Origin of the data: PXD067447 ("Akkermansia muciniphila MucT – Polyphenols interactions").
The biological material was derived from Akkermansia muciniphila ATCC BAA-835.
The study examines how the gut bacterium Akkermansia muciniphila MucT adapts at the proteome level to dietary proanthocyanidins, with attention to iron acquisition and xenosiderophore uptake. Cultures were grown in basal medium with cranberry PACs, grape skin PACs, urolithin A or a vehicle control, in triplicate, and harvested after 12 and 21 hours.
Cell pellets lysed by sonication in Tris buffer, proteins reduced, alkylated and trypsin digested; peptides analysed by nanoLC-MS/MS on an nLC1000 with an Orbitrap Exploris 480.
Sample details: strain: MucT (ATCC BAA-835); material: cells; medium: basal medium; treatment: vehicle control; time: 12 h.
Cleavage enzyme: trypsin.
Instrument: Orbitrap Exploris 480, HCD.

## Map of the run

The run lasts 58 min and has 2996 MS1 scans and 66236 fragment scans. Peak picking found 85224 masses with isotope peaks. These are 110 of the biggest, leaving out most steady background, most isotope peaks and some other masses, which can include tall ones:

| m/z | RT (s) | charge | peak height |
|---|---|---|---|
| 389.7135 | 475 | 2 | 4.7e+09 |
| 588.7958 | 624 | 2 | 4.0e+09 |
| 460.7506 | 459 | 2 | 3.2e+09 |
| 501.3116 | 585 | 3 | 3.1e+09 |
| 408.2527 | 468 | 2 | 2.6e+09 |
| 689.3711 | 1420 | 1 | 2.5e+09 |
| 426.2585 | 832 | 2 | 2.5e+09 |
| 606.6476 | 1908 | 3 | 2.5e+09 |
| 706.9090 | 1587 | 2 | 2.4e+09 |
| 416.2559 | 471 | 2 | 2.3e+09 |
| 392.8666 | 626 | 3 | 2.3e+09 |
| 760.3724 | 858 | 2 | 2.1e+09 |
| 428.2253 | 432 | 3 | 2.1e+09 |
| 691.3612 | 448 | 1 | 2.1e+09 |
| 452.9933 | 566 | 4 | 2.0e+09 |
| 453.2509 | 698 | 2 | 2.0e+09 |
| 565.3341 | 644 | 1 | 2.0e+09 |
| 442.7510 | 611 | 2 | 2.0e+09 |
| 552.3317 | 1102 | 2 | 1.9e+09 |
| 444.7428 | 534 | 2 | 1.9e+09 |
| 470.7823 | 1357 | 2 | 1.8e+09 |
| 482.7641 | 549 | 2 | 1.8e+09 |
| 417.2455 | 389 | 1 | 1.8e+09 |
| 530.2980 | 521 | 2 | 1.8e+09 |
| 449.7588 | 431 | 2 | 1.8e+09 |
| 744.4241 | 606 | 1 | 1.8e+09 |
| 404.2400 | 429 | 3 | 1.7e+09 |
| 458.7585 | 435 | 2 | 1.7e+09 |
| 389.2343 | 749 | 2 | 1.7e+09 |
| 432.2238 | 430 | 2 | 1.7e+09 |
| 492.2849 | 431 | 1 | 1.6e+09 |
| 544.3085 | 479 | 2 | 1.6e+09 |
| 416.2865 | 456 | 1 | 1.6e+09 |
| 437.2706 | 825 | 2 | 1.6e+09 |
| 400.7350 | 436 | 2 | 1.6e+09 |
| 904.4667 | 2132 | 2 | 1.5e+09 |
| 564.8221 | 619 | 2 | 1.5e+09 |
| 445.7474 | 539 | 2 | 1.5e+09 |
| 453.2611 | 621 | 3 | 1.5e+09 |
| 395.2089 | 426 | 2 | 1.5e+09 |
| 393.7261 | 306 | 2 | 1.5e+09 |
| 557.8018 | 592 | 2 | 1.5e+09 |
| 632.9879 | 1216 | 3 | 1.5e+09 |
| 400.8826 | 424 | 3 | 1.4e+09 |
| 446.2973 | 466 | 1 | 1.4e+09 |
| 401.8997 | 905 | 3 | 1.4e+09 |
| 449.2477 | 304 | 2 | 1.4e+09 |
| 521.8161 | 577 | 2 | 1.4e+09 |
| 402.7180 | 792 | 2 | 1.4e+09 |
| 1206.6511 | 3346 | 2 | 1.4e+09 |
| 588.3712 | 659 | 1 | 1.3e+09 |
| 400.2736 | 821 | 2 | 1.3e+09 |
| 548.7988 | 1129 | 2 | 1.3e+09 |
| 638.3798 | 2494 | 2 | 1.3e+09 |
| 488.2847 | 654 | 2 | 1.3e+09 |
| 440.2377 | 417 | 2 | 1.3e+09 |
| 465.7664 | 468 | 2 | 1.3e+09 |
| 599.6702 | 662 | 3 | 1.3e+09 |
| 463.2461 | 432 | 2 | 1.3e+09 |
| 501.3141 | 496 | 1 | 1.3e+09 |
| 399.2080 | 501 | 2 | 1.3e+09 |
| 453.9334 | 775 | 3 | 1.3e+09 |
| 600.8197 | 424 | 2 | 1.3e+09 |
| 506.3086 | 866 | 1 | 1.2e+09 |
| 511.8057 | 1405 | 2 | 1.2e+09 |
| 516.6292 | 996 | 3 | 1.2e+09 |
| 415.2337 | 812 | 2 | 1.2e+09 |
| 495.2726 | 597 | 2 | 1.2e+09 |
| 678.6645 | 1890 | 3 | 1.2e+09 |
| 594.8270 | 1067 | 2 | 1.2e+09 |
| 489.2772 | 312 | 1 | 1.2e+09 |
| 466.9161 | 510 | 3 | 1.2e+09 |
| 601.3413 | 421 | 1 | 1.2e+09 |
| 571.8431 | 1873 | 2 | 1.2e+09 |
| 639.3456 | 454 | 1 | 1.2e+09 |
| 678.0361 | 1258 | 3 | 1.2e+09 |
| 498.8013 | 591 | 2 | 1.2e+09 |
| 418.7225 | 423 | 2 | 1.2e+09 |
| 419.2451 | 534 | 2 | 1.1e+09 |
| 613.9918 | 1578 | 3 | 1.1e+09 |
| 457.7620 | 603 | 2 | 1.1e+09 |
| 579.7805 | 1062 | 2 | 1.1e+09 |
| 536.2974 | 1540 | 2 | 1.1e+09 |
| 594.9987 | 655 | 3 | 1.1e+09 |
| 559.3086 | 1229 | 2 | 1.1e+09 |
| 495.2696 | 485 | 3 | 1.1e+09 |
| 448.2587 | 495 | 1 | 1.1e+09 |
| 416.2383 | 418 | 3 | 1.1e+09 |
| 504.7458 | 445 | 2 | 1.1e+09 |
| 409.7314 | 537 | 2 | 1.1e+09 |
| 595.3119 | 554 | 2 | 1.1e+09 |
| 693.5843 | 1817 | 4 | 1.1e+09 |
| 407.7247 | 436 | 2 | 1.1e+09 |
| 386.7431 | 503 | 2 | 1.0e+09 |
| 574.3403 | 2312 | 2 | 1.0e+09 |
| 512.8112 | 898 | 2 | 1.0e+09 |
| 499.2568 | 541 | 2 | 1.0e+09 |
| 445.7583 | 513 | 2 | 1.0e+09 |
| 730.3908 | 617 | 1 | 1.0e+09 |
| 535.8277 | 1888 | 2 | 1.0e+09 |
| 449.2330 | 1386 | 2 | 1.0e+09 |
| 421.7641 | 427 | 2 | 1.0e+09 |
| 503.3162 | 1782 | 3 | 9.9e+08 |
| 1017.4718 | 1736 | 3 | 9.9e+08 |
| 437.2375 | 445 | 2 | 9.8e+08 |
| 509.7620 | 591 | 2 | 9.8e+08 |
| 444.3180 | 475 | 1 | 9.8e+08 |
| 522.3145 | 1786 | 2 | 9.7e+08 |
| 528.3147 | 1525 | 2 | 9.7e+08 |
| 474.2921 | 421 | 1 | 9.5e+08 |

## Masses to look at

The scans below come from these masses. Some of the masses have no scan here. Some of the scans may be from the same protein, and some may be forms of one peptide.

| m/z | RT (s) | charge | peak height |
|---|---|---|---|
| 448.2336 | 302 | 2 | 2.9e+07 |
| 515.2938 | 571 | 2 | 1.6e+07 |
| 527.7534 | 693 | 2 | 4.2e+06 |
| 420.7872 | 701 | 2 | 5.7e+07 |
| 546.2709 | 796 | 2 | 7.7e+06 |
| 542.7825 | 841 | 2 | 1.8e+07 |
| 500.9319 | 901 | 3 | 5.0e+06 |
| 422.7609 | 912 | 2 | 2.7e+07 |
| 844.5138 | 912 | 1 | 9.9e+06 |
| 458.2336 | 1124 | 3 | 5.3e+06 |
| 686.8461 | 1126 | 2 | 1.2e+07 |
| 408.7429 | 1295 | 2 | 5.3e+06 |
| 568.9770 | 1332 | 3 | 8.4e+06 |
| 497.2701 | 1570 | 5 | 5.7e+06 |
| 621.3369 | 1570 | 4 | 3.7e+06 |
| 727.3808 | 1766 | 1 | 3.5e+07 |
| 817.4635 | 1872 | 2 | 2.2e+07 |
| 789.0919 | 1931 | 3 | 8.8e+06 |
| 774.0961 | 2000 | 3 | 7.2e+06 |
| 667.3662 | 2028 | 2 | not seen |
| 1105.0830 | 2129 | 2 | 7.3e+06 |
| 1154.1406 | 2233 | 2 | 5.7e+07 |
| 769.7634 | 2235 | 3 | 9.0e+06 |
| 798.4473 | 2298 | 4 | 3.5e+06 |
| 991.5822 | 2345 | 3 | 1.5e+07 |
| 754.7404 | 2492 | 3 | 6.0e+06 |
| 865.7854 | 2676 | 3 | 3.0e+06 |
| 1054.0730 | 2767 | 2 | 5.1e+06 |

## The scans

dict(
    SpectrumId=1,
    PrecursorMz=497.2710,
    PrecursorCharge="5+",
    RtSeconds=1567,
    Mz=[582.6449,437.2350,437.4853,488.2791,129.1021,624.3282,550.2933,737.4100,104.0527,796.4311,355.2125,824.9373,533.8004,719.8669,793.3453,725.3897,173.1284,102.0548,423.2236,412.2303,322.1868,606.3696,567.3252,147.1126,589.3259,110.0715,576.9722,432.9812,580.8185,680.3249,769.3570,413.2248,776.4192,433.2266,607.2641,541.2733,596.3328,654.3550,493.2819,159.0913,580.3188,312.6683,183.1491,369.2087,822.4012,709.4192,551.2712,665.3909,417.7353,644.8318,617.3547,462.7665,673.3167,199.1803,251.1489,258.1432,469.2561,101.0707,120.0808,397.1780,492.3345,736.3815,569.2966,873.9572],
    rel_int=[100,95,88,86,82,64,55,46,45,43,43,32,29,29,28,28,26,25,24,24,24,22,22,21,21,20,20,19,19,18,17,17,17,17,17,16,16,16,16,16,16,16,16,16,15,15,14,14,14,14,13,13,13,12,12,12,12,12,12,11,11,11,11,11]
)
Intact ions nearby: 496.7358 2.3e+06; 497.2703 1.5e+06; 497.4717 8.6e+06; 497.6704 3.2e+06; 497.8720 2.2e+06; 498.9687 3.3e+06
Possible sequences:
- MNKLHIPPLDEQAAKAALEHQK 99%
Peak assignments: 147.1126: y1; 412.2303: y3; 541.2733: y4; 654.3550: y5; 725.3897: y6; 796.4311: y7; 462.7665: y8++; 533.8004: y10++; 719.8669: y13++; 824.9373: y15++; 550.2933: y15+++; 582.6449: y16+++; 624.3282: b5; 312.6683: b5++; 737.4100: b6; 369.2087: b6++; 417.7353: b7++; 580.3188: b10++; 644.8318: b11++; 129.1021: y1-H2O; 258.1432: y2-NH3; 589.3259: y11-NH3++; 469.2561: b4-H2O; 596.3328: a5; 709.4192: a6; 251.1489: int(LH); 423.2236: int(PPLD); 680.3249: int(PPLDEQ); 101.0707: immonium Q; 102.0548: immonium E; 104.0527: immonium M; 110.0715: immonium H; 580.8185: b10++ isotope

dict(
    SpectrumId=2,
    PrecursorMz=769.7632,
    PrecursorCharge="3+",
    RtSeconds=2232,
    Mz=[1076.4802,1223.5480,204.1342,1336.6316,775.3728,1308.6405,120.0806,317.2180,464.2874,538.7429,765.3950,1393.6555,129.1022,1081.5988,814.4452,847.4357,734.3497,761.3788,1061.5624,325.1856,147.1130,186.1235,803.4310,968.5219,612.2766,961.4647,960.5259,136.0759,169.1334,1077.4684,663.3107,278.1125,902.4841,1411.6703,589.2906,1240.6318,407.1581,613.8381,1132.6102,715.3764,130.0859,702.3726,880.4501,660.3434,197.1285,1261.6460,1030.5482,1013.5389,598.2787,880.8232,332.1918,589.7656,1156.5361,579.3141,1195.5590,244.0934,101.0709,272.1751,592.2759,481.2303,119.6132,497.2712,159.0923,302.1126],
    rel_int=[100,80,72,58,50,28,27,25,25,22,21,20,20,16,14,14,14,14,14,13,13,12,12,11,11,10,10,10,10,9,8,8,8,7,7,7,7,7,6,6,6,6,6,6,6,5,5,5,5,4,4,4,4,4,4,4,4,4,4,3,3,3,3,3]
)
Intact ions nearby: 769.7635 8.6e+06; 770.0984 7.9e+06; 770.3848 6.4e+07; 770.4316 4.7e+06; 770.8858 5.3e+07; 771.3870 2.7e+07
Possible sequences:
- VPASQIFAPGLPVQVTIKDQQA 90%
Peak assignments: 589.2906: y5; 702.3726: y6; 803.4310: y7; 902.4841: y8; 1030.5482: y9; 613.8381: y11++; 197.1285: b2; 814.4452: b8; 968.5219: b10; 1081.5988: b11; 1013.5389: y9-NH3; 579.3141: b6-NH3; 169.1334: a2; 101.0709: immonium Q; 120.0806: immonium F
Likely interfering peptide: GGIREFDWDFIGK [z=2] - 147.1130: y1; 204.1342: y2; 317.2180: y3; 464.2874: y4; 660.3434: b6; 765.3950: y6; 775.3728: b7; 1076.4802: b9; 1223.5480: b10; 1336.6316: b11; 1393.6555: b12

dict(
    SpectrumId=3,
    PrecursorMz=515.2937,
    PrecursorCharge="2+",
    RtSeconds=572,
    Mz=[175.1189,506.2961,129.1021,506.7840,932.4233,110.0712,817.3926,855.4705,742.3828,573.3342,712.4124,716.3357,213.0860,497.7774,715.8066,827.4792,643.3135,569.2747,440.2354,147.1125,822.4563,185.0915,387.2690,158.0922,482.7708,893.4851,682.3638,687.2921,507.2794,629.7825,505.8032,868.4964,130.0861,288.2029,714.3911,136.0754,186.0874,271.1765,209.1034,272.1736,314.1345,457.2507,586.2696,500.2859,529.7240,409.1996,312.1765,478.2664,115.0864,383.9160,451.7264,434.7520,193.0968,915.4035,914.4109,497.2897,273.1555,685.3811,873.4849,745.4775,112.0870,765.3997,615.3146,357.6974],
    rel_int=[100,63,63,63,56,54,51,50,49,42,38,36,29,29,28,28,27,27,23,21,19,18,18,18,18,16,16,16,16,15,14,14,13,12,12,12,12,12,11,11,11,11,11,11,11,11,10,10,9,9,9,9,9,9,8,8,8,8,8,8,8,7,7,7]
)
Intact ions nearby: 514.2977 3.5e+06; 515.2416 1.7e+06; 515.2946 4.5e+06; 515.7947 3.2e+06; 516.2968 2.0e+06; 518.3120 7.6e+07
Possible sequences:
- GSGVRGEVIR 90%
Peak assignments: 175.1189: y1; 288.2029: y2; 387.2690: y3; 573.3342: y5; 457.2507: b5; 643.3135: b7; 742.3828: b8; 855.4705: b9; 158.0922: y1-NH3; 271.1765: y2-NH3; 712.4124: y6-NH3; 868.4964: y8-NH3; 434.7520: y8-NH3++; 478.2664: y9-NH3++; 714.3911: a8; 506.7840: parent-NH3++; 112.0870: immonium R-NH3

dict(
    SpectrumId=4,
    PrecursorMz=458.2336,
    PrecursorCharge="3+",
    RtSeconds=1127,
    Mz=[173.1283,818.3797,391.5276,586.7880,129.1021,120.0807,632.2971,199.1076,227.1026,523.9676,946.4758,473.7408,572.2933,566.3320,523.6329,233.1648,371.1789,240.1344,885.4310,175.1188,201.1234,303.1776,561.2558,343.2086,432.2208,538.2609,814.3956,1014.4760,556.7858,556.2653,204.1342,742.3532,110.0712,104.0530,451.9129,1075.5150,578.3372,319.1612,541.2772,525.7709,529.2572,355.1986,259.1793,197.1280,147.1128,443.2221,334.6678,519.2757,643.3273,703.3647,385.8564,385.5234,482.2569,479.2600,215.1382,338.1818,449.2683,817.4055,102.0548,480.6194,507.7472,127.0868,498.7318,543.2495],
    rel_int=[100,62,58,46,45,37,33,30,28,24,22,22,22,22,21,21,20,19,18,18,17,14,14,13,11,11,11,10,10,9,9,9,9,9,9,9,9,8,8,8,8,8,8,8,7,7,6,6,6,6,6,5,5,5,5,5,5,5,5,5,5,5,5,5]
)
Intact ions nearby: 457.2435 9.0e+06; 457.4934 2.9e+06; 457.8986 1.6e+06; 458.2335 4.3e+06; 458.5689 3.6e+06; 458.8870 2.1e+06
Possible sequences:
- SLPEKWAEEQR 99%
Peak assignments: 175.1188: y1; 303.1776: y2; 432.2208: y3; 632.2971: y5; 818.3797: y6; 946.4758: y7; 473.7408: y7++; 1075.5150: y8; 538.2609: y8++; 586.7880: y9++; 391.5276: y9+++; 643.3273: y10++; 201.1234: b2; 543.2495: y4-H2O; 529.2572: y8-H2O++; 173.1283: a2; 355.1986: int(PEK); 541.2772: int(PEKW); 102.0548: immonium E

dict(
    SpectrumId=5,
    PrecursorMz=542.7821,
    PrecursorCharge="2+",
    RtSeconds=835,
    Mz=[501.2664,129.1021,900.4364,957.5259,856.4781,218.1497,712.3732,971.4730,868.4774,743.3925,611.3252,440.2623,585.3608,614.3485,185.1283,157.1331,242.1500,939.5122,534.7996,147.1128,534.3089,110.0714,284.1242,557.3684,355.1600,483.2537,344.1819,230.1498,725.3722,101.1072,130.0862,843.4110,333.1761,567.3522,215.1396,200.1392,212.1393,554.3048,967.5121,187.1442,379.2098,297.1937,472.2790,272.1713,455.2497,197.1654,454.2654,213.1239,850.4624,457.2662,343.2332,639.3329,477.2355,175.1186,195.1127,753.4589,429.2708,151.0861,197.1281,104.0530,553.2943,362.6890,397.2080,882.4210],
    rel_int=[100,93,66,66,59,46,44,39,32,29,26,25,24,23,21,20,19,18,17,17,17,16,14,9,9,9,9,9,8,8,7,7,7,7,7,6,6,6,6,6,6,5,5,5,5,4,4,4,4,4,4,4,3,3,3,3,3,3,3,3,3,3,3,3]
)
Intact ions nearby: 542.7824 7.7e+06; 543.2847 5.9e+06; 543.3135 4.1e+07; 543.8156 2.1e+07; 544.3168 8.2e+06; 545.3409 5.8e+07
Possible sequences:
- IAGMTGNPAPR 99%
Peak assignments: 175.1186: y1; 272.1713: y2; 440.2623: y4; 554.3048: y5; 611.3252: y6; 712.3732: y7; 843.4110: y8; 900.4364: y9; 971.4730: y10; 185.1283: b2; 242.1500: b3; 882.4210: y9-H2O; 477.2355: y10-H2O++; 157.1331: a2; 104.0530: immonium M
Likely interfering peptide: KTLEIPADAK [z=2] - 147.1128: y1; 218.1497: y2; 230.1498: b2; 333.1761: y3; 343.2332: b3; 472.2790: b4; 501.2664: y5; 585.3608: b5; 614.3485: y6; 743.3925: y7; 856.4781: y8; 868.4774: b8; 939.5122: b9; 957.5259: y9

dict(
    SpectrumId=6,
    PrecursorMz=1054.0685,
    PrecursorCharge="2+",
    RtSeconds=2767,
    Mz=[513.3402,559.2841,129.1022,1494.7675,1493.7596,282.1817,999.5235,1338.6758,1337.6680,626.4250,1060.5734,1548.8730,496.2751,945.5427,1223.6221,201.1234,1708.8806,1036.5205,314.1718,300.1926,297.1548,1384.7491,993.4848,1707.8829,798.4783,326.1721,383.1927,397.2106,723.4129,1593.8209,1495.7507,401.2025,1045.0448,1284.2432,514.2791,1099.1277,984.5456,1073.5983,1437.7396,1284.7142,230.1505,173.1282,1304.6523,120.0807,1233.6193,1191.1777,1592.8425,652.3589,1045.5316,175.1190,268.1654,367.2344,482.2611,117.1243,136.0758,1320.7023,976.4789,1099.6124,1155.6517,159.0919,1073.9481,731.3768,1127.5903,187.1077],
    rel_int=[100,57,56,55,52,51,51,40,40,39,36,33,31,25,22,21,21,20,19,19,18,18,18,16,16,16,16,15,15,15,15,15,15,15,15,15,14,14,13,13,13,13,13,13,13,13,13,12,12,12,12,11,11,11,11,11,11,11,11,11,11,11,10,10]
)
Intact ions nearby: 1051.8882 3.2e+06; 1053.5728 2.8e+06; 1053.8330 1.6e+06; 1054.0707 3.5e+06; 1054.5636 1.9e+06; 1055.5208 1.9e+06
Possible sequences:
- LSVVDVGVNYDFGDLPGLVK isolated at M+1 98%
Peak assignments: 513.3402: y5; 626.4250: y6; 798.4783: y8; 945.5427: y9; 1060.5734: y10; 1223.6221: y11; 1337.6680: y12; 1493.7596: y14; 1592.8425: y15; 1707.8829: y16; 201.1234: b2; 300.1926: b3; 514.2791: b5; 129.1022: y1-H2O; 282.1817: b3-H2O; 496.2751: b5-H2O; 652.3589: b7-H2O; 173.1282: a2; 1045.0448: parent-NH3++; 187.1077: int(SV); 268.1654: int(LPG); 314.1718: int(VVD); 326.1721: int(DLP); 367.2344: int(PGLV); 383.1927: int(GDLP); 401.2025: int(SVVD); 120.0807: immonium F; 136.0758: immonium Y; 1338.6758: y12 isotope; 1494.7675: y14 isotope; 1708.8806: y16 isotope

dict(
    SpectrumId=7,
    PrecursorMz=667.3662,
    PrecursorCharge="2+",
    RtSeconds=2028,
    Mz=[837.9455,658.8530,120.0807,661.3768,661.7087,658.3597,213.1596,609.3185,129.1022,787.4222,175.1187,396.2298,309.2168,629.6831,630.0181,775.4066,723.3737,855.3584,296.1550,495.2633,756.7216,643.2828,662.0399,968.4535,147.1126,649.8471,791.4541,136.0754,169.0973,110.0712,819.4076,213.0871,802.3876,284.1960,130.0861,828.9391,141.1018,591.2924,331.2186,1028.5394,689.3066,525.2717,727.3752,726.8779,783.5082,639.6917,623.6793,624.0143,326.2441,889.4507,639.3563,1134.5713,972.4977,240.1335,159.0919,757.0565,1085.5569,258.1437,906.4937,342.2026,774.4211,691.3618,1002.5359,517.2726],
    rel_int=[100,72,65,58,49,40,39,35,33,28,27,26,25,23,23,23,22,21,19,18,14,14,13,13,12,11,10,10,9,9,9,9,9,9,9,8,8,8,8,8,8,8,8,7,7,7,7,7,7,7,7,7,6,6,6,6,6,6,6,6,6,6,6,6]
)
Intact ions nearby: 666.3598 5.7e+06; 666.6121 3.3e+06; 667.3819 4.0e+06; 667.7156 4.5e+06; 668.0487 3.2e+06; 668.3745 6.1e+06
Possible sequences: no confident match

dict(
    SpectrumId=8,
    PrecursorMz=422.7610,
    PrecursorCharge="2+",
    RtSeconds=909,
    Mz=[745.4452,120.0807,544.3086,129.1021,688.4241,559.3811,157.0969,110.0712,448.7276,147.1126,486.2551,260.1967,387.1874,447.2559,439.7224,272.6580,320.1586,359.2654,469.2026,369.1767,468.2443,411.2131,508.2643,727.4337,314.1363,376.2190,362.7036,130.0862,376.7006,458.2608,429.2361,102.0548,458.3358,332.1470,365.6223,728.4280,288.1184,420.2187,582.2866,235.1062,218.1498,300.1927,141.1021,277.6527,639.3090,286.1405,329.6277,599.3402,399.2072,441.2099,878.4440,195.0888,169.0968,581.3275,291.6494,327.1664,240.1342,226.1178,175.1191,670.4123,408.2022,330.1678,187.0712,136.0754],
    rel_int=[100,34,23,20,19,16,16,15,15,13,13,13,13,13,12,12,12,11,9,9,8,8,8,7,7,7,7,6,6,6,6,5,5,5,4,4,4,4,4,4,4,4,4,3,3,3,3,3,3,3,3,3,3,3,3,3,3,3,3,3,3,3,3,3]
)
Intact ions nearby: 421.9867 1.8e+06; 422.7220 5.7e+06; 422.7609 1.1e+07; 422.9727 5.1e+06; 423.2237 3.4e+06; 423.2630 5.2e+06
Possible sequences:
- VGETVVIK 99%
Peak assignments: 147.1126: y1; 260.1967: y2; 359.2654: y3; 458.3358: y4; 559.3811: y5; 688.4241: y6; 745.4452: y7; 157.0969: b2; 286.1405: b3; 387.1874: b4; 486.2551: b5; 130.0862: y1-NH3; 670.4123: y6-H2O; 727.4337: y7-H2O; 369.1767: b4-H2O; 468.2443: b5-H2O; 129.1021: a2; 458.2608: a5; 187.0712: int(GE); 288.1184: int(GET); 300.1927: int(TVV); 330.1678: int(ETV); 429.2361: int(ETVV); 102.0548: immonium E
Likely interfering peptide: HGHHIGLSGFTPAGTAK [z=4] - 195.0888: b2; 218.1498: y2; 332.1470: b3; 376.2190: y4; 447.2559: y5; 469.2026: b4; 544.3086: y6; 582.2866: b5; 639.3090: b6

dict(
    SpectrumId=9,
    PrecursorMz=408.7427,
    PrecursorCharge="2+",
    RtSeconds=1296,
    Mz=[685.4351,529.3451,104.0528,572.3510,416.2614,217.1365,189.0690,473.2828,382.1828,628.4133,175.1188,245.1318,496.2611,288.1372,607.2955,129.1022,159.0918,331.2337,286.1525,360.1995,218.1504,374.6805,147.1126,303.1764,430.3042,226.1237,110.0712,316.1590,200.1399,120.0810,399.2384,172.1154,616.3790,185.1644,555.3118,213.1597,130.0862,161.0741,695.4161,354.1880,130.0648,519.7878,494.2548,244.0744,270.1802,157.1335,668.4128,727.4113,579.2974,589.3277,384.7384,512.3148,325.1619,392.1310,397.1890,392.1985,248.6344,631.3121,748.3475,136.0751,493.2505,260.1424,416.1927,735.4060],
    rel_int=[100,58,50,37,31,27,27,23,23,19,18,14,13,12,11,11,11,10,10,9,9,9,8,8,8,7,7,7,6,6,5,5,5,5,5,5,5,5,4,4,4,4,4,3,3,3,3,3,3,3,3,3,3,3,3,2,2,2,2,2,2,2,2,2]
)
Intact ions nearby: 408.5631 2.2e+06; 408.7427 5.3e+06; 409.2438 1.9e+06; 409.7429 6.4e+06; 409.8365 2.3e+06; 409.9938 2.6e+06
Possible sequences:
- MGVLLQR 99%
Peak assignments: 175.1188: y1; 303.1764: y2; 416.2614: y3; 529.3451: y4; 628.4133: y5; 685.4351: y6; 189.0690: b2; 288.1372: b3; 286.1525: y2-NH3; 399.2384: y3-NH3; 512.3148: y4-NH3; 668.4128: y6-NH3; 161.0741: a2; 260.1424: a3; 185.1644: int(VL-CO); 213.1597: int(VL); 270.1802: int(GVL); 104.0528: immonium M

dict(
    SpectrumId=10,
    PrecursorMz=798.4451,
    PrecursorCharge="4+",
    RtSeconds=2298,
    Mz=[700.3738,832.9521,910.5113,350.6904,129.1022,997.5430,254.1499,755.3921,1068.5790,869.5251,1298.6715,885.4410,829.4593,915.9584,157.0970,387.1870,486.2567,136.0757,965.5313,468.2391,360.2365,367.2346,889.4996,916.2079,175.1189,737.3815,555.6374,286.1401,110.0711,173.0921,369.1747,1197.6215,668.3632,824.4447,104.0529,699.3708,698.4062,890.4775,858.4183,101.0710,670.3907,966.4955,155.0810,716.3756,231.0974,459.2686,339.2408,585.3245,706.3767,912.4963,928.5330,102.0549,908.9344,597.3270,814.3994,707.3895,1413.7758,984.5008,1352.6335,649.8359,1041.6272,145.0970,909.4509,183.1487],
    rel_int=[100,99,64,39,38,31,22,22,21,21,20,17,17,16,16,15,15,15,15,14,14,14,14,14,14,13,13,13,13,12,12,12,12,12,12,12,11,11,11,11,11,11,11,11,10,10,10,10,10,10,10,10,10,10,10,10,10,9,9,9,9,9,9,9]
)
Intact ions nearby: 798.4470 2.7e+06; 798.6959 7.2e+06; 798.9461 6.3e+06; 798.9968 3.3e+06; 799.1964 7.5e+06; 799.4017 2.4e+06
Against scan 8, the neutral mass is about 2346.24 Da heavier. Recurring here: scan 8's b2, b3, b4 and b5.
Possible sequences:
- VGETVVIKITNMQIPGVITEASPIPGADGKR 99%
Peak assignments: 175.1189: y1; 360.2365: y3; 700.3738: y7; 350.6904: y7++; 910.5113: y9; 997.5430: y10; 1068.5790: y11; 1197.6215: y12; 1298.6715: y13; 649.8359: y13++; 706.3767: y14++; 832.9521: y17++; 555.6374: y17+++; 889.4996: y18++; 157.0970: b2; 286.1401: b3; 387.1870: b4; 486.2567: b5; 585.3245: b6; 698.4062: b7; 1413.7758: b13; 707.3895: b13++; 824.4447: y17-NH3++; 369.1747: b4-H2O; 129.1022: a2; 155.0810: int(PG); 231.0974: int(ET); 254.1499: int(PGV); 367.2346: int(IPGV); 597.3270: int(PGVITE); 101.0710: immonium Q; 102.0549: immonium E; 104.0529: immonium M
Likely interfering peptide: MAKDVDNALHEVIQTWGHKTPEEAAAYVADMKQHR [z=5] - 699.3708: y5; 814.3994: y6; 885.4410: y7; 984.5008: y8

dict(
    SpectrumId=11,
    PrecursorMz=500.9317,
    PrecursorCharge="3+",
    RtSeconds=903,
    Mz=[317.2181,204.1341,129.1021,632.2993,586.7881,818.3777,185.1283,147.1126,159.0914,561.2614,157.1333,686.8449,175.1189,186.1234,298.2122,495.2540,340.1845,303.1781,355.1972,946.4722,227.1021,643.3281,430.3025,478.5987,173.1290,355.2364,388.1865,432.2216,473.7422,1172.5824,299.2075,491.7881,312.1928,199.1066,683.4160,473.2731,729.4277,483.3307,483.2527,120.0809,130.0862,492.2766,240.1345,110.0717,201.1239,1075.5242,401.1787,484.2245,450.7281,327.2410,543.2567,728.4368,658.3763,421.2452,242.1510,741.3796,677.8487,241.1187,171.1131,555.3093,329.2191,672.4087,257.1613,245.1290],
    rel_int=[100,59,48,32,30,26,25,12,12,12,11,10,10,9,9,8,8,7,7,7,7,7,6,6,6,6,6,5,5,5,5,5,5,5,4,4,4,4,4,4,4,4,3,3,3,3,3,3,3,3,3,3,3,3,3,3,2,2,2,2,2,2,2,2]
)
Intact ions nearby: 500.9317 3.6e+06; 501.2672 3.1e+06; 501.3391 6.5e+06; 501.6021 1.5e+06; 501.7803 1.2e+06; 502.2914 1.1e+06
Relative to scan 4, the neutral mass is about 128.09 Da heavier. Shared peaks include scan 4's y3, y5, y6, y7, y7++, y8, y9++ and y10++. Shifted by that mass: that scan's b2 to 329.2191 (b3 here).
Possible sequences:
- KSLPEKWAEEQR 99%
Peak assignments: 175.1189: y1; 303.1781: y2; 432.2216: y3; 561.2614: y4; 632.2993: y5; 818.3777: y6; 946.4722: y7; 473.7422: y7++; 1075.5242: y8; 1172.5824: y9; 586.7881: y9++; 643.3281: y10++; 686.8449: y11++; 329.2191: b3; 555.3093: b5; 683.4160: b6; 543.2567: y4-H2O; 401.1787: y6-NH3++; 677.8487: y11-H2O++; 199.1066: b2-NH3; 312.1928: b3-NH3; 495.2540: parent-NH3+++; 340.1845: int(LPE); 355.1972: int(PEK); 159.0914: immonium W

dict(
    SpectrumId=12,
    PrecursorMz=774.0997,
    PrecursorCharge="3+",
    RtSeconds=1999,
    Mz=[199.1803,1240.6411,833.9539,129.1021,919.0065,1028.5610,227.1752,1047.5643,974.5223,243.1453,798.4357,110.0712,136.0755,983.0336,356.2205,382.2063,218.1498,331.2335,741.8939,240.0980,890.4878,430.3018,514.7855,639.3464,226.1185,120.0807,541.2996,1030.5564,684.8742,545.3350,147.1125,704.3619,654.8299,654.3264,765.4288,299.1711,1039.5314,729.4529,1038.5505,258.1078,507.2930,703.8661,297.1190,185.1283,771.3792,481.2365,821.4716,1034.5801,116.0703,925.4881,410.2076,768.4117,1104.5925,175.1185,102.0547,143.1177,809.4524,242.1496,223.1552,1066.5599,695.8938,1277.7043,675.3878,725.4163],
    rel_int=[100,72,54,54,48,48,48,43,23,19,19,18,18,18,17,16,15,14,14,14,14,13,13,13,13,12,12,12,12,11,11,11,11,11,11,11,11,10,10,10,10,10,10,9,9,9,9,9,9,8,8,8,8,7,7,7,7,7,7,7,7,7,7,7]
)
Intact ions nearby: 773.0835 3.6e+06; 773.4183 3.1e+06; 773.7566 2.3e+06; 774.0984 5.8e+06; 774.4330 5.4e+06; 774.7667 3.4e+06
Possible sequences:
- LIEQGIALNKPDPSDAIDVLAK 99%
Peak assignments: 147.1125: y1; 218.1498: y2; 331.2335: y3; 430.3018: y4; 545.3350: y5; 729.4529: y7; 1028.5610: y10; 514.7855: y10++; 1240.6411: y12; 684.8742: y13++; 741.8939: y14++; 798.4357: y15++; 833.9539: y16++; 890.4878: y17++; 919.0065: y18++; 983.0336: y19++; 1047.5643: y20++; 227.1752: b2; 356.2205: b3; 541.2996: b5; 725.4163: b7; 129.1021: y1-H2O; 974.5223: y19-NH3++; 1038.5505: y20-H2O++; 821.4716: b8-NH3; 199.1803: a2; 185.1283: int(IA); 240.0980: int(EQ-H2O); 242.1496: int(GIA); 243.1453: int(NK); 258.1078: int(EQ); 299.1711: int(QGI); 102.0547: immonium E

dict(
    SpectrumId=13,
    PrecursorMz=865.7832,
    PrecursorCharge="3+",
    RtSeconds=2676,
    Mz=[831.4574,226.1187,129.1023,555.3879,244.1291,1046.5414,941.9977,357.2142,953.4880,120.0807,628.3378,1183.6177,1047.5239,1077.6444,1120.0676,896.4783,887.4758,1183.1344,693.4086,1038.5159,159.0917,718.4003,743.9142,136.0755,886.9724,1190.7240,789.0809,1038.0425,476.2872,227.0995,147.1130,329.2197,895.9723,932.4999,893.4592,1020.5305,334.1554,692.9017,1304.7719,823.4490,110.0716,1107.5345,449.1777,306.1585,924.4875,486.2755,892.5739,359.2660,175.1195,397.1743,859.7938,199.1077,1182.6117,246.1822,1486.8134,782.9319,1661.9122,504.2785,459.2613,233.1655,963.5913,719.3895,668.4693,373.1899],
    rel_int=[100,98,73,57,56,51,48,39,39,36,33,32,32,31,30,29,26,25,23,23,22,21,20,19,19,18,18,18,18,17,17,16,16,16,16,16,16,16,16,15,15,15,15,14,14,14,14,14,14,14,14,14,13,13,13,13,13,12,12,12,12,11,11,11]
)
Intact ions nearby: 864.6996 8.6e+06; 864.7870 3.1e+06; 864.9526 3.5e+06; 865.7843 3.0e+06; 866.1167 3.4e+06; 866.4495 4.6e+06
Possible sequences:
- GSVLFWDEPEMNLNASHLPVLVK 99%
Peak assignments: 147.1130: y1; 246.1822: y2; 359.2660: y3; 555.3879: y5; 668.4693: y6; 892.5739: y8; 963.5913: y9; 1077.6444: y10; 1190.7240: y11; 1304.7719: y12; 718.4003: y13++; 782.9319: y14++; 1661.9122: y15; 831.4574: y15++; 895.9723: y16++; 953.4880: y17++; 1046.5414: y18++; 1120.0676: y19++; 244.1291: b3; 357.2142: b4; 504.2785: b5; 129.1023: y1-H2O; 886.9724: y16-H2O++; 887.4758: y16-NH3++; 226.1187: b3-H2O; 486.2755: b5-H2O; 329.2197: a4; 476.2872: a5; 306.1585: int(FW-CO); 334.1554: int(FW); 110.0716: immonium H; 120.0807: immonium F; 159.0917: immonium W; 896.4783: y16++ isotope

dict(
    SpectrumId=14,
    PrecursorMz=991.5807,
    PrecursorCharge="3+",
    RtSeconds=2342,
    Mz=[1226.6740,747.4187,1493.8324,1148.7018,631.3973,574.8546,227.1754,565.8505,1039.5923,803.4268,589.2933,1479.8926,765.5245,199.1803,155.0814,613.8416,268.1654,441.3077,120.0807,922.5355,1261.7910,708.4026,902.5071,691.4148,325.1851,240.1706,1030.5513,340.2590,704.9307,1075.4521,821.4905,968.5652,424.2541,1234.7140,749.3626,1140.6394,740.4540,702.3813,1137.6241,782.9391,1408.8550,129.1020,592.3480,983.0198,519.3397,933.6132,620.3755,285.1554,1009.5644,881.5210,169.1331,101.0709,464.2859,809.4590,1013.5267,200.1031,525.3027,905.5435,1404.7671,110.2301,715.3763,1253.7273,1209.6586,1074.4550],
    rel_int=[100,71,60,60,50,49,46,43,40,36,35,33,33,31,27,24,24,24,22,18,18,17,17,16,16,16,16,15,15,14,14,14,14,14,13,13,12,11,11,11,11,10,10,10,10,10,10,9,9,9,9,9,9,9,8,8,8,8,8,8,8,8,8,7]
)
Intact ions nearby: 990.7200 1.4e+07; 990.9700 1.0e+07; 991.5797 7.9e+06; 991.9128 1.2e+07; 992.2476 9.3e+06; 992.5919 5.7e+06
Against scan 2, this peptide measures about 665.45 Da heavier. Recurring here: scan 2's y5, y6, y7, y9 and y11++. Moved by the same mass: scan 2's b8 to 1479.8926 (b14 here).
Possible sequences:
- IIITPKVPASQIFAPGLPVQVTIKDQQA 99%
Peak assignments: 589.2933: y5; 702.3813: y6; 803.4268: y7; 1030.5513: y9; 1226.6740: y11; 613.8416: y11++; 1493.8324: y14; 747.4187: y14++; 782.9391: y15++; 227.1754: b2; 340.2590: b3; 441.3077: b4; 765.5245: b7; 933.6132: b9; 1148.7018: b11; 574.8546: b11++; 1261.7910: b12; 631.3973: b12++; 1408.8550: b13; 704.9307: b13++; 1479.8926: b14; 740.4540: b14++; 200.1031: y2-H2O; 1013.5267: y9-NH3; 565.8505: b11-H2O++; 199.1803: a2; 155.0814: int(PG); 268.1654: int(VPA); 325.1851: int(PVQ); 424.2541: int(PVQV); 464.2859: int(PGLPV); 525.3027: int(PVQVT); 592.3480: int(PGLPVQ); 101.0709: immonium Q; 120.0807: immonium F

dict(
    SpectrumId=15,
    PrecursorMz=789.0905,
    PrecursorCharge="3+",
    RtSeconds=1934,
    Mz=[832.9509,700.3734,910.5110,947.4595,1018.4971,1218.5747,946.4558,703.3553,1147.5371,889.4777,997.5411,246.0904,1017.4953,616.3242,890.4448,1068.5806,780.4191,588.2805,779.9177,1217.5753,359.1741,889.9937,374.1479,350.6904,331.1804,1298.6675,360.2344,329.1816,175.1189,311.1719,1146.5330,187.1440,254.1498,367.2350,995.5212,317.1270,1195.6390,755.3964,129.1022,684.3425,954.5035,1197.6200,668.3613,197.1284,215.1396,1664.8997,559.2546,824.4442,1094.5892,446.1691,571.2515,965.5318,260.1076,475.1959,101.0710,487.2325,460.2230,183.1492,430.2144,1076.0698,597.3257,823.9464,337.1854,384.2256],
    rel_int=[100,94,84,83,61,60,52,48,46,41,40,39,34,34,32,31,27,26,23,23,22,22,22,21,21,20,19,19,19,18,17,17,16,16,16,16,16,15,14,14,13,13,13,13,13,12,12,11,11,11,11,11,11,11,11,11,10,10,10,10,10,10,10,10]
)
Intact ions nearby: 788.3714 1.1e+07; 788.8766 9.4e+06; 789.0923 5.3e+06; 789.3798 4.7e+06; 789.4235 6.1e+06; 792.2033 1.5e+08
Compared with scan 10, this peptide measures about 825.50 Da lighter. Recurring here: that scan's y7, y7++, y9, y10, y11, y12, y13 and y17++. Moved by the same mass: that scan's b13 to 588.2805 (b5 here).
Possible sequences:
- ITNMQIPGVITEASPIPGADGKR 99%
Peak assignments: 175.1189: y1; 360.2344: y3; 700.3734: y7; 350.6904: y7++; 910.5110: y9; 997.5411: y10; 1068.5806: y11; 1197.6200: y12; 1298.6675: y13; 1664.8997: y17; 832.9509: y17++; 1076.0698: y21++; 215.1396: b2; 329.1816: b3; 460.2230: b4; 588.2805: b5; 954.5035: b9; 823.9464: y17-H2O++; 824.4442: y17-NH3++; 197.1284: b2-H2O; 311.1719: b3-H2O; 571.2515: b5-NH3; 684.3425: b6-NH3; 187.1440: a2; 254.1498: int(PGV); 260.1076: int(MQ); 367.2350: int(IPGV); 374.1479: int(NMQ); 475.1959: int(TNMQ); 487.2325: int(NMQI); 597.3257: int(PGVITE); 101.0710: immonium Q
Likely interfering peptide: ACAIAEAGWSPMNVR [z=2] - 246.0904: b3; 359.1741: b4; 430.2144: b5; 559.2546: b6; 616.3242: y5; 703.3553: y6; 946.4558: y8; 1017.4953: y9; 1146.5330: y10; 1217.5753: y11

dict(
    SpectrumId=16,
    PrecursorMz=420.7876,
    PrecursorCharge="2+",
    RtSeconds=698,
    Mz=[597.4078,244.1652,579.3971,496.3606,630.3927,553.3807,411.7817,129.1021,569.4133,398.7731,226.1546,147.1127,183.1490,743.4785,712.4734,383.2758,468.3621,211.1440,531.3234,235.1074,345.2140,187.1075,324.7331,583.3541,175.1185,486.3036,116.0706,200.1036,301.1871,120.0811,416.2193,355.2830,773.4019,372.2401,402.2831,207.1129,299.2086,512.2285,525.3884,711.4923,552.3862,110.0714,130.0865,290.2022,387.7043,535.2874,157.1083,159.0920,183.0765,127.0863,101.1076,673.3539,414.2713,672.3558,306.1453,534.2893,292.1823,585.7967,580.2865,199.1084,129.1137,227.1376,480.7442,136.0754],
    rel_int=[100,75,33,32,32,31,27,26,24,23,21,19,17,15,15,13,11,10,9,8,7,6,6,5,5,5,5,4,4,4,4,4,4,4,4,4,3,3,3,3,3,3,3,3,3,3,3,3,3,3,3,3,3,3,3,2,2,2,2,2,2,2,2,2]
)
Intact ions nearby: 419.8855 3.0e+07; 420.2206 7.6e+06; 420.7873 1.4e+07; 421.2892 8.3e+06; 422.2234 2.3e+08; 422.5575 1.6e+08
Possible sequences:
- RIIITPK 98%
Peak assignments: 147.1127: y1; 244.1652: y2; 345.2140: y3; 383.2758: b3; 496.3606: b4; 597.4078: b5; 299.2086: b5++; 129.1021: y1-H2O; 130.0865: y1-NH3; 226.1546: y2-H2O; 227.1376: y2-NH3; 579.3971: b5-H2O; 290.2022: b5-H2O++; 129.1137: a1; 355.2830: a3; 468.3621: a4; 569.4133: a5; 411.7817: parent-H2O++; 199.1084: int(TP); 101.1076: immonium K

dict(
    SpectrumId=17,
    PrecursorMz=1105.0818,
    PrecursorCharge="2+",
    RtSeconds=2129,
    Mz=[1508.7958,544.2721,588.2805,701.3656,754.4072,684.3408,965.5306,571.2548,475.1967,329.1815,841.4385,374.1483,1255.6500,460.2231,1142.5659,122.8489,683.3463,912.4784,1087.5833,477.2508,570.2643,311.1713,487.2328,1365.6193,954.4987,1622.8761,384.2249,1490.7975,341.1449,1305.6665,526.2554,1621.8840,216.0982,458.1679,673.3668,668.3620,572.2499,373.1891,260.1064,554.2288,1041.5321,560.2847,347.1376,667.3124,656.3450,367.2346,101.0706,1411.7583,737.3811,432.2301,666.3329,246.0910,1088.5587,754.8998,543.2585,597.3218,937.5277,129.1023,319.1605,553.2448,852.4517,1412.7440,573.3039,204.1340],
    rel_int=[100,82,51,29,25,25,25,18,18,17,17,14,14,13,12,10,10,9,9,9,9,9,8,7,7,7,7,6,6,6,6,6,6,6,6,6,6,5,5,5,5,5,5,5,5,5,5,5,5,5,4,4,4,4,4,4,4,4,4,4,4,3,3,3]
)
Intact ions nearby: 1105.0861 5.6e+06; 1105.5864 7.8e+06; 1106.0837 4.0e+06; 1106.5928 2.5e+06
Relative to scan 15, this peptide measures about 156.10 Da lighter. The peaks in common include scan 15's b3, b4, b5 and b9. Moved by the same mass: scan 15's y3 to 204.1340 (y2 here), y7 to 544.2721 (y6 here), y9 to 754.4072 (y8 here), y10 to 841.4385 (y9 here), y11 to 912.4784 (y10 here).
Possible sequences:
- ITNMQIPGVITEASPIPGADGK 99%
Peak assignments: 204.1340: y2; 319.1605: y3; 544.2721: y6; 754.4072: y8; 841.4385: y9; 912.4784: y10; 1142.5659: y12; 1255.6500: y13; 1508.7958: y16; 754.8998: y16++; 1621.8840: y17; 329.1815: b3; 460.2231: b4; 588.2805: b5; 701.3656: b6; 954.4987: b9; 129.1023: y1-H2O; 737.3811: y8-NH3; 311.1713: b3-H2O; 570.2643: b5-H2O; 571.2548: b5-NH3; 684.3408: b6-NH3; 432.2301: a4; 560.2847: a5; 673.3668: a6; 216.0982: int(TN); 246.0910: int(NM); 260.1064: int(MQ); 341.1449: int(PGAD); 347.1376: int(TNM); 367.2346: int(IPGV); 373.1891: int(MQI); 374.1483: int(NMQ); 475.1967: int(TNMQ); 487.2328: int(NMQI); 597.3218: int(PGVITE); 101.0706: immonium Q; 1622.8761: y17 isotope

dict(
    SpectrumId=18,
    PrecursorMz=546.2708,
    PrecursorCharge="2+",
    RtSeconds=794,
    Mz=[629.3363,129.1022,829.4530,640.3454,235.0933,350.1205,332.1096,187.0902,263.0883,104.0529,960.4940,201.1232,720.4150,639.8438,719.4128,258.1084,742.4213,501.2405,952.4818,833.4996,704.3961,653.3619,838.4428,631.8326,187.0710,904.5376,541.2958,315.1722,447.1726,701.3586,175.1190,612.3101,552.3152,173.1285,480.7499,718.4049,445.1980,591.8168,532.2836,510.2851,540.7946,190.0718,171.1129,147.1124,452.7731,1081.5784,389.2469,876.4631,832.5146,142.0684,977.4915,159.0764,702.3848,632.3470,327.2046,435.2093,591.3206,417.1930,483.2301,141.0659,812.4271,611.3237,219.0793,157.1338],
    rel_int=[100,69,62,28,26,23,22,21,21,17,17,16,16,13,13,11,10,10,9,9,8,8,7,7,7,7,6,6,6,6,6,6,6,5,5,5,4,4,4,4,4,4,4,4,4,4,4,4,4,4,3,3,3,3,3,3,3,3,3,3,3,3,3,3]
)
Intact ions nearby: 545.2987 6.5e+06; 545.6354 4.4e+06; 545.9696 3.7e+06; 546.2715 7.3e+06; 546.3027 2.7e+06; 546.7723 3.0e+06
Possible sequences:
- MMSIPNRDK 99%
Peak assignments: 147.1124: y1; 532.2836: y4; 629.3363: y5; 315.1722: y5++; 742.4213: y6; 829.4530: y7; 960.4940: y8; 480.7499: y8++; 263.0883: b2; 350.1205: b3; 129.1022: y1-H2O; 611.3237: y5-H2O; 612.3101: y5-NH3; 812.4271: y7-NH3; 332.1096: b3-H2O; 445.1980: b4-H2O; 235.0933: a2; 173.1285: int(SI-CO); 201.1232: int(SI); 219.0793: int(MS); 483.2301: int(PNRD); 104.0529: immonium M
Likely interfering peptide: DLKPTKNGQTYTIR [z=3] - 175.1190: y1; 552.3152: y4; 653.3619: y5; 838.4428: y7; 952.4818: y8

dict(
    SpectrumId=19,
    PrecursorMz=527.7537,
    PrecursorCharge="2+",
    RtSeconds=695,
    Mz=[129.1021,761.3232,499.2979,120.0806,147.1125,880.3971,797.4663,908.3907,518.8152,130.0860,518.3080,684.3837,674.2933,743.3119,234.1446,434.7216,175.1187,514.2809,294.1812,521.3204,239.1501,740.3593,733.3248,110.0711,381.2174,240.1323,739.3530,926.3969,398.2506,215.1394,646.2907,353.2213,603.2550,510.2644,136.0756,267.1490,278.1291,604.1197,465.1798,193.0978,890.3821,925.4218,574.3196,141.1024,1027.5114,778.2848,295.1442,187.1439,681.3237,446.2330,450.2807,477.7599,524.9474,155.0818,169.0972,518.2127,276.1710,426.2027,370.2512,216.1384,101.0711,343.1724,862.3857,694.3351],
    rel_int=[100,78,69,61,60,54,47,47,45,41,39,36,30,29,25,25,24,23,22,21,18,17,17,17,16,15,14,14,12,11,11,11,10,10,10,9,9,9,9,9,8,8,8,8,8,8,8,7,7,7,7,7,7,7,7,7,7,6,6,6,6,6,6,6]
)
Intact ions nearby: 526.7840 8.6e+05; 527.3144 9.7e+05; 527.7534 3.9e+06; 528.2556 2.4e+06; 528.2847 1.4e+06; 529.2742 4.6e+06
Possible sequences:
- ADREMASFK 99%
Peak assignments: 147.1125: y1; 294.1812: y2; 381.2174: y3; 434.7216: y7++; 343.1724: b3; 603.2550: b5; 674.2933: b6; 761.3232: b7; 908.3907: b8; 129.1021: y1-H2O; 130.0860: y1-NH3; 276.1710: y2-H2O; 426.2027: y7-NH3++; 743.3119: b7-H2O; 890.3821: b8-H2O; 733.3248: a7; 880.3971: a8; 120.0806: immonium F

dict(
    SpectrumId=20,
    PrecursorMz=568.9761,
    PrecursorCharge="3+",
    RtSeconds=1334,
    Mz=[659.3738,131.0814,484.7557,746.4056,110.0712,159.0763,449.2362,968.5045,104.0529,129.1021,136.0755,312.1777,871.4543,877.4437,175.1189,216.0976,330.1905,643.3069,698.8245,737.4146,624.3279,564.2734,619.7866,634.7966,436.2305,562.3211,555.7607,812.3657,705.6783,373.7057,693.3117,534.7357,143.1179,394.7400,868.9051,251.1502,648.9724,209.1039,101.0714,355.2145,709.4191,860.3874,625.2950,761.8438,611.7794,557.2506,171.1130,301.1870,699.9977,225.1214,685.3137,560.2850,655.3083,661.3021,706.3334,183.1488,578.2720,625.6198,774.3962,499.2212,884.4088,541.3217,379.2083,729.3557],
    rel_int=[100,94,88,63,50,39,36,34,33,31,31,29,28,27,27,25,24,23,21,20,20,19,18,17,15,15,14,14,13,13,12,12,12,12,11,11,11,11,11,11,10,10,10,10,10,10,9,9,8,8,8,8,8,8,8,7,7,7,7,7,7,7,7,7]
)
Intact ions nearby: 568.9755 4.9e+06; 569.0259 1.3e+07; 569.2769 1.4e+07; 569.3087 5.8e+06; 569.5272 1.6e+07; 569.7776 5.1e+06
Against scan 1, the neutral mass is about 777.41 Da lighter. The peaks in common include that scan's b5 and b6. Moved by the same mass, divided by the ion's charge: that scan's y15++ to 436.2305 (y8++ here).
Possible sequences:
- MNKLHIPPLDEQAAK 90%
Peak assignments: 774.3962: y7; 871.4543: y8; 436.2305: y8++; 968.5045: y9; 484.7557: y9++; 624.3279: b5; 737.4146: b6; 129.1021: y1-H2O; 643.3069: y6-H2O; 709.4191: a6; 101.0714: immonium Q; 104.0529: immonium M; 110.0712: immonium H
Likely interfering peptide: SAGLAHLTHYCNQMSPLHHR [z=4] - 159.0763: b2; 175.1189: y1; 216.0976: b3; 312.1777: y2; 449.2362: y3; 562.3211: y4; 659.3738: y5; 746.4056: y6; 877.4437: y7

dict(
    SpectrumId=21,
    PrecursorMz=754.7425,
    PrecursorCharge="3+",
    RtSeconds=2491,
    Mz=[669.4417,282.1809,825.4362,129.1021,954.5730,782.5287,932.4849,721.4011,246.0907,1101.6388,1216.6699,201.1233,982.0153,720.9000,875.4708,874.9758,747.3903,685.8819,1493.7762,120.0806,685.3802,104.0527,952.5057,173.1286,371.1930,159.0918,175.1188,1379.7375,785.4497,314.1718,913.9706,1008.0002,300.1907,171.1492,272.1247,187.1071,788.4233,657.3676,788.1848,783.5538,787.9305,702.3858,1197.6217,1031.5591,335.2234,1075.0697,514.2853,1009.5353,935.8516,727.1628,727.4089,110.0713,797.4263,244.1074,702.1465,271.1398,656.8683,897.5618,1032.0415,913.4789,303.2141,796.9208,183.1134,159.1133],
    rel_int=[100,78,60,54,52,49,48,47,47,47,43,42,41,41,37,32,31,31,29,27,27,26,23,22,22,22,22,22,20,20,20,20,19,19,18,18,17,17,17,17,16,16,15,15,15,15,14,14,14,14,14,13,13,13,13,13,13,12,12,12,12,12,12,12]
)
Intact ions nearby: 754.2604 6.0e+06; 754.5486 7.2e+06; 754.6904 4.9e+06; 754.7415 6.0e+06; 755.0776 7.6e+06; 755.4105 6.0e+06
Possible sequences:
- LSVVDVGVNYDFGDLPGLVKR 99%
Peak assignments: 175.1188: y1; 303.2141: y2; 669.4417: y6; 335.2234: y6++; 782.5287: y7; 897.5618: y8; 954.5730: y9; 1101.6388: y10; 1216.6699: y11; 1379.7375: y12; 1493.7762: y13; 747.3903: y13++; 796.9208: y14++; 825.4362: y15++; 874.9758: y16++; 932.4849: y17++; 982.0153: y18++; 1031.5591: y19++; 1075.0697: y20++; 201.1233: b2; 300.1907: b3; 514.2853: b5; 183.1134: b2-H2O; 282.1809: b3-H2O; 173.1286: a2; 159.1133: int(SV-CO); 187.1071: int(SV); 271.1398: int(GVN); 272.1247: int(DVG); 314.1718: int(VVD); 371.1930: int(VDVG); 120.0806: immonium F; 797.4263: y14++ isotope; 875.4708: y16++ isotope

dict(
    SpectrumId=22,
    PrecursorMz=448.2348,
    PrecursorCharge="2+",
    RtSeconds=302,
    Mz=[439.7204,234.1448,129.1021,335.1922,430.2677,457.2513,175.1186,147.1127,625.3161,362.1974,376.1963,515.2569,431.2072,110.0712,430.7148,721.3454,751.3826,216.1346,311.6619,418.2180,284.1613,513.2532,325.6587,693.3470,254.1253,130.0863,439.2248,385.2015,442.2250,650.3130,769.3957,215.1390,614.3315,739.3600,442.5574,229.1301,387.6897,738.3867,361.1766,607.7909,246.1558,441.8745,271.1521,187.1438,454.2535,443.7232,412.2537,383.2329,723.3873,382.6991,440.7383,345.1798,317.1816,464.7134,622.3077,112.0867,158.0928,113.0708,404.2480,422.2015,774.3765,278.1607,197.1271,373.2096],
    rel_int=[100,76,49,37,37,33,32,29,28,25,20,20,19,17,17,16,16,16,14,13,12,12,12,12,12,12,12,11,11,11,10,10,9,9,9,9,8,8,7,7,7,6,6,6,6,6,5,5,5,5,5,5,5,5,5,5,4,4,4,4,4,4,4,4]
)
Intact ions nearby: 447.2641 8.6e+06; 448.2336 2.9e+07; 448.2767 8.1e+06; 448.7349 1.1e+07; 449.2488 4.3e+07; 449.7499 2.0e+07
Possible sequences:
- NRGNAHAR 99%
Peak assignments: 175.1186: y1; 246.1558: y2; 454.2535: y4; 625.3161: y6; 271.1521: b2; 513.2532: b5; 650.3130: b6; 325.6587: b6++; 721.3454: b7; 361.1766: b7++; 158.0928: y1-NH3; 229.1301: y2-NH3; 382.6991: y7-NH3++; 254.1253: b2-NH3; 439.2248: parent-H2O++; 439.7204: parent-NH3++; 110.0712: immonium H; 112.0867: immonium R-NH3

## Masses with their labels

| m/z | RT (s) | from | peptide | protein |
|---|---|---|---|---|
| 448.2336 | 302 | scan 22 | NRGNAHAR | Putative ATP-binding protein (B2UMY3) |
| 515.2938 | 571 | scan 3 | GSGVRGEVIR | cobT |
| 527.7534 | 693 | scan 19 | ADREMASFK | HlyD family efflux transporter periplasmic adaptor subunit (B2UPZ6) |
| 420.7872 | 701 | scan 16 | RIIITPK | HlyD family efflux transporter periplasmic adaptor subunit (B2UPZ6) |
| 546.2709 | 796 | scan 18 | MMSIPNRDK | Phosphatidate cytidylyltransferase (A0AAP8NN21) |
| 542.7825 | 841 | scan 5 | IAGMTGNPAPR | cobT |
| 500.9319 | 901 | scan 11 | KSLPEKWAEEQR | Putative ATP-binding protein (B2UMY3) |
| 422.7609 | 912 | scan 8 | VGETVVIK | HlyD family efflux transporter periplasmic adaptor subunit (B2UPZ6) |
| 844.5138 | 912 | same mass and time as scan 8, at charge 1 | VGETVVIK | HlyD family efflux transporter periplasmic adaptor subunit (B2UPZ6) |
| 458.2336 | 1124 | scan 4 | SLPEKWAEEQR | Putative ATP-binding protein (B2UMY3) |
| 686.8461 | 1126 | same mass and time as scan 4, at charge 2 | SLPEKWAEEQR | Putative ATP-binding protein (B2UMY3) |
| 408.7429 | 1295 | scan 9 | MGVLLQR | Phosphatidate cytidylyltransferase (A0AAP8NN21) |
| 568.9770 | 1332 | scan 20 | MNKLHIPPLDEQAAK | cobT |
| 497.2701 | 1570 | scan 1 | MNKLHIPPLDEQAAKAALEHQK | cobT |
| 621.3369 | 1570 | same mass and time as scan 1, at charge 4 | MNKLHIPPLDEQAAKAALEHQK | cobT |
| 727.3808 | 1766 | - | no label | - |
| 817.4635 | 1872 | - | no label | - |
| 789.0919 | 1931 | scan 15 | ITNMQIPGVITEASPIPGADGKR | HlyD family efflux transporter periplasmic adaptor subunit (B2UPZ6) |
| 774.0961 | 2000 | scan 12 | LIEQGIALNKPDPSDAIDVLAK | cobT |
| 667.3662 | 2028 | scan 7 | no label | - |
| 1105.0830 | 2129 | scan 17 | ITNMQIPGVITEASPIPGADGK | HlyD family efflux transporter periplasmic adaptor subunit (B2UPZ6) |
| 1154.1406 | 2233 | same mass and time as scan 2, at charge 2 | VPASQIFAPGLPVQVTIKDQQA | HlyD family efflux transporter periplasmic adaptor subunit (B2UPZ6) |
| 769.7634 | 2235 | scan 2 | VPASQIFAPGLPVQVTIKDQQA | HlyD family efflux transporter periplasmic adaptor subunit (B2UPZ6) |
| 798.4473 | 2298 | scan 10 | VGETVVIKITNMQIPGVITEASPIPGADGKR | HlyD family efflux transporter periplasmic adaptor subunit (B2UPZ6) |
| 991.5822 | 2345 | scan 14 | IIITPKVPASQIFAPGLPVQVTIKDQQA | HlyD family efflux transporter periplasmic adaptor subunit (B2UPZ6) |
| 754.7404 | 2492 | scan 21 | LSVVDVGVNYDFGDLPGLVKR | cobT |
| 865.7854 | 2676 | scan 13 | GSVLFWDEPEMNLNASHLPVLVK | Putative ATP-binding protein (B2UMY3) |
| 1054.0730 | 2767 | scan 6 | LSVVDVGVNYDFGDLPGLVK isolated at M+1 | cobT |

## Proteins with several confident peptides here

- Scans 1, 3, 5, 6, 12, 20 and 21: 7 peptides of Nicotinate-nucleotide--dimethylbenzimidazole phosphoribosyltransferase (cobT, B2UM55). These scans cover residues 1-22, 41-51, 104-124, 198-207 and 212-233 of its 346 residues.
- Scans 2, 8, 10, 14, 15, 16, 17 and 19: 8 peptides of HlyD family efflux transporter periplasmic adaptor subunit (Amuc_0694, B2UPZ6). These scans cover residues 264-272 and 335-394 of its 394 residues.
- Scans 4, 11, 13 and 22: 4 peptides of Putative ATP-binding protein (Amuc_0350, B2UMY3). These scans cover residues 56-67, 88-95 and 248-270 of its 358 residues.
- Scans 9 and 18: 2 peptides of Phosphatidate cytidylyltransferase (CXU09_01405, A0AAP8NN21). These scans cover residues 1-9 and 16-22 of its 321 residues.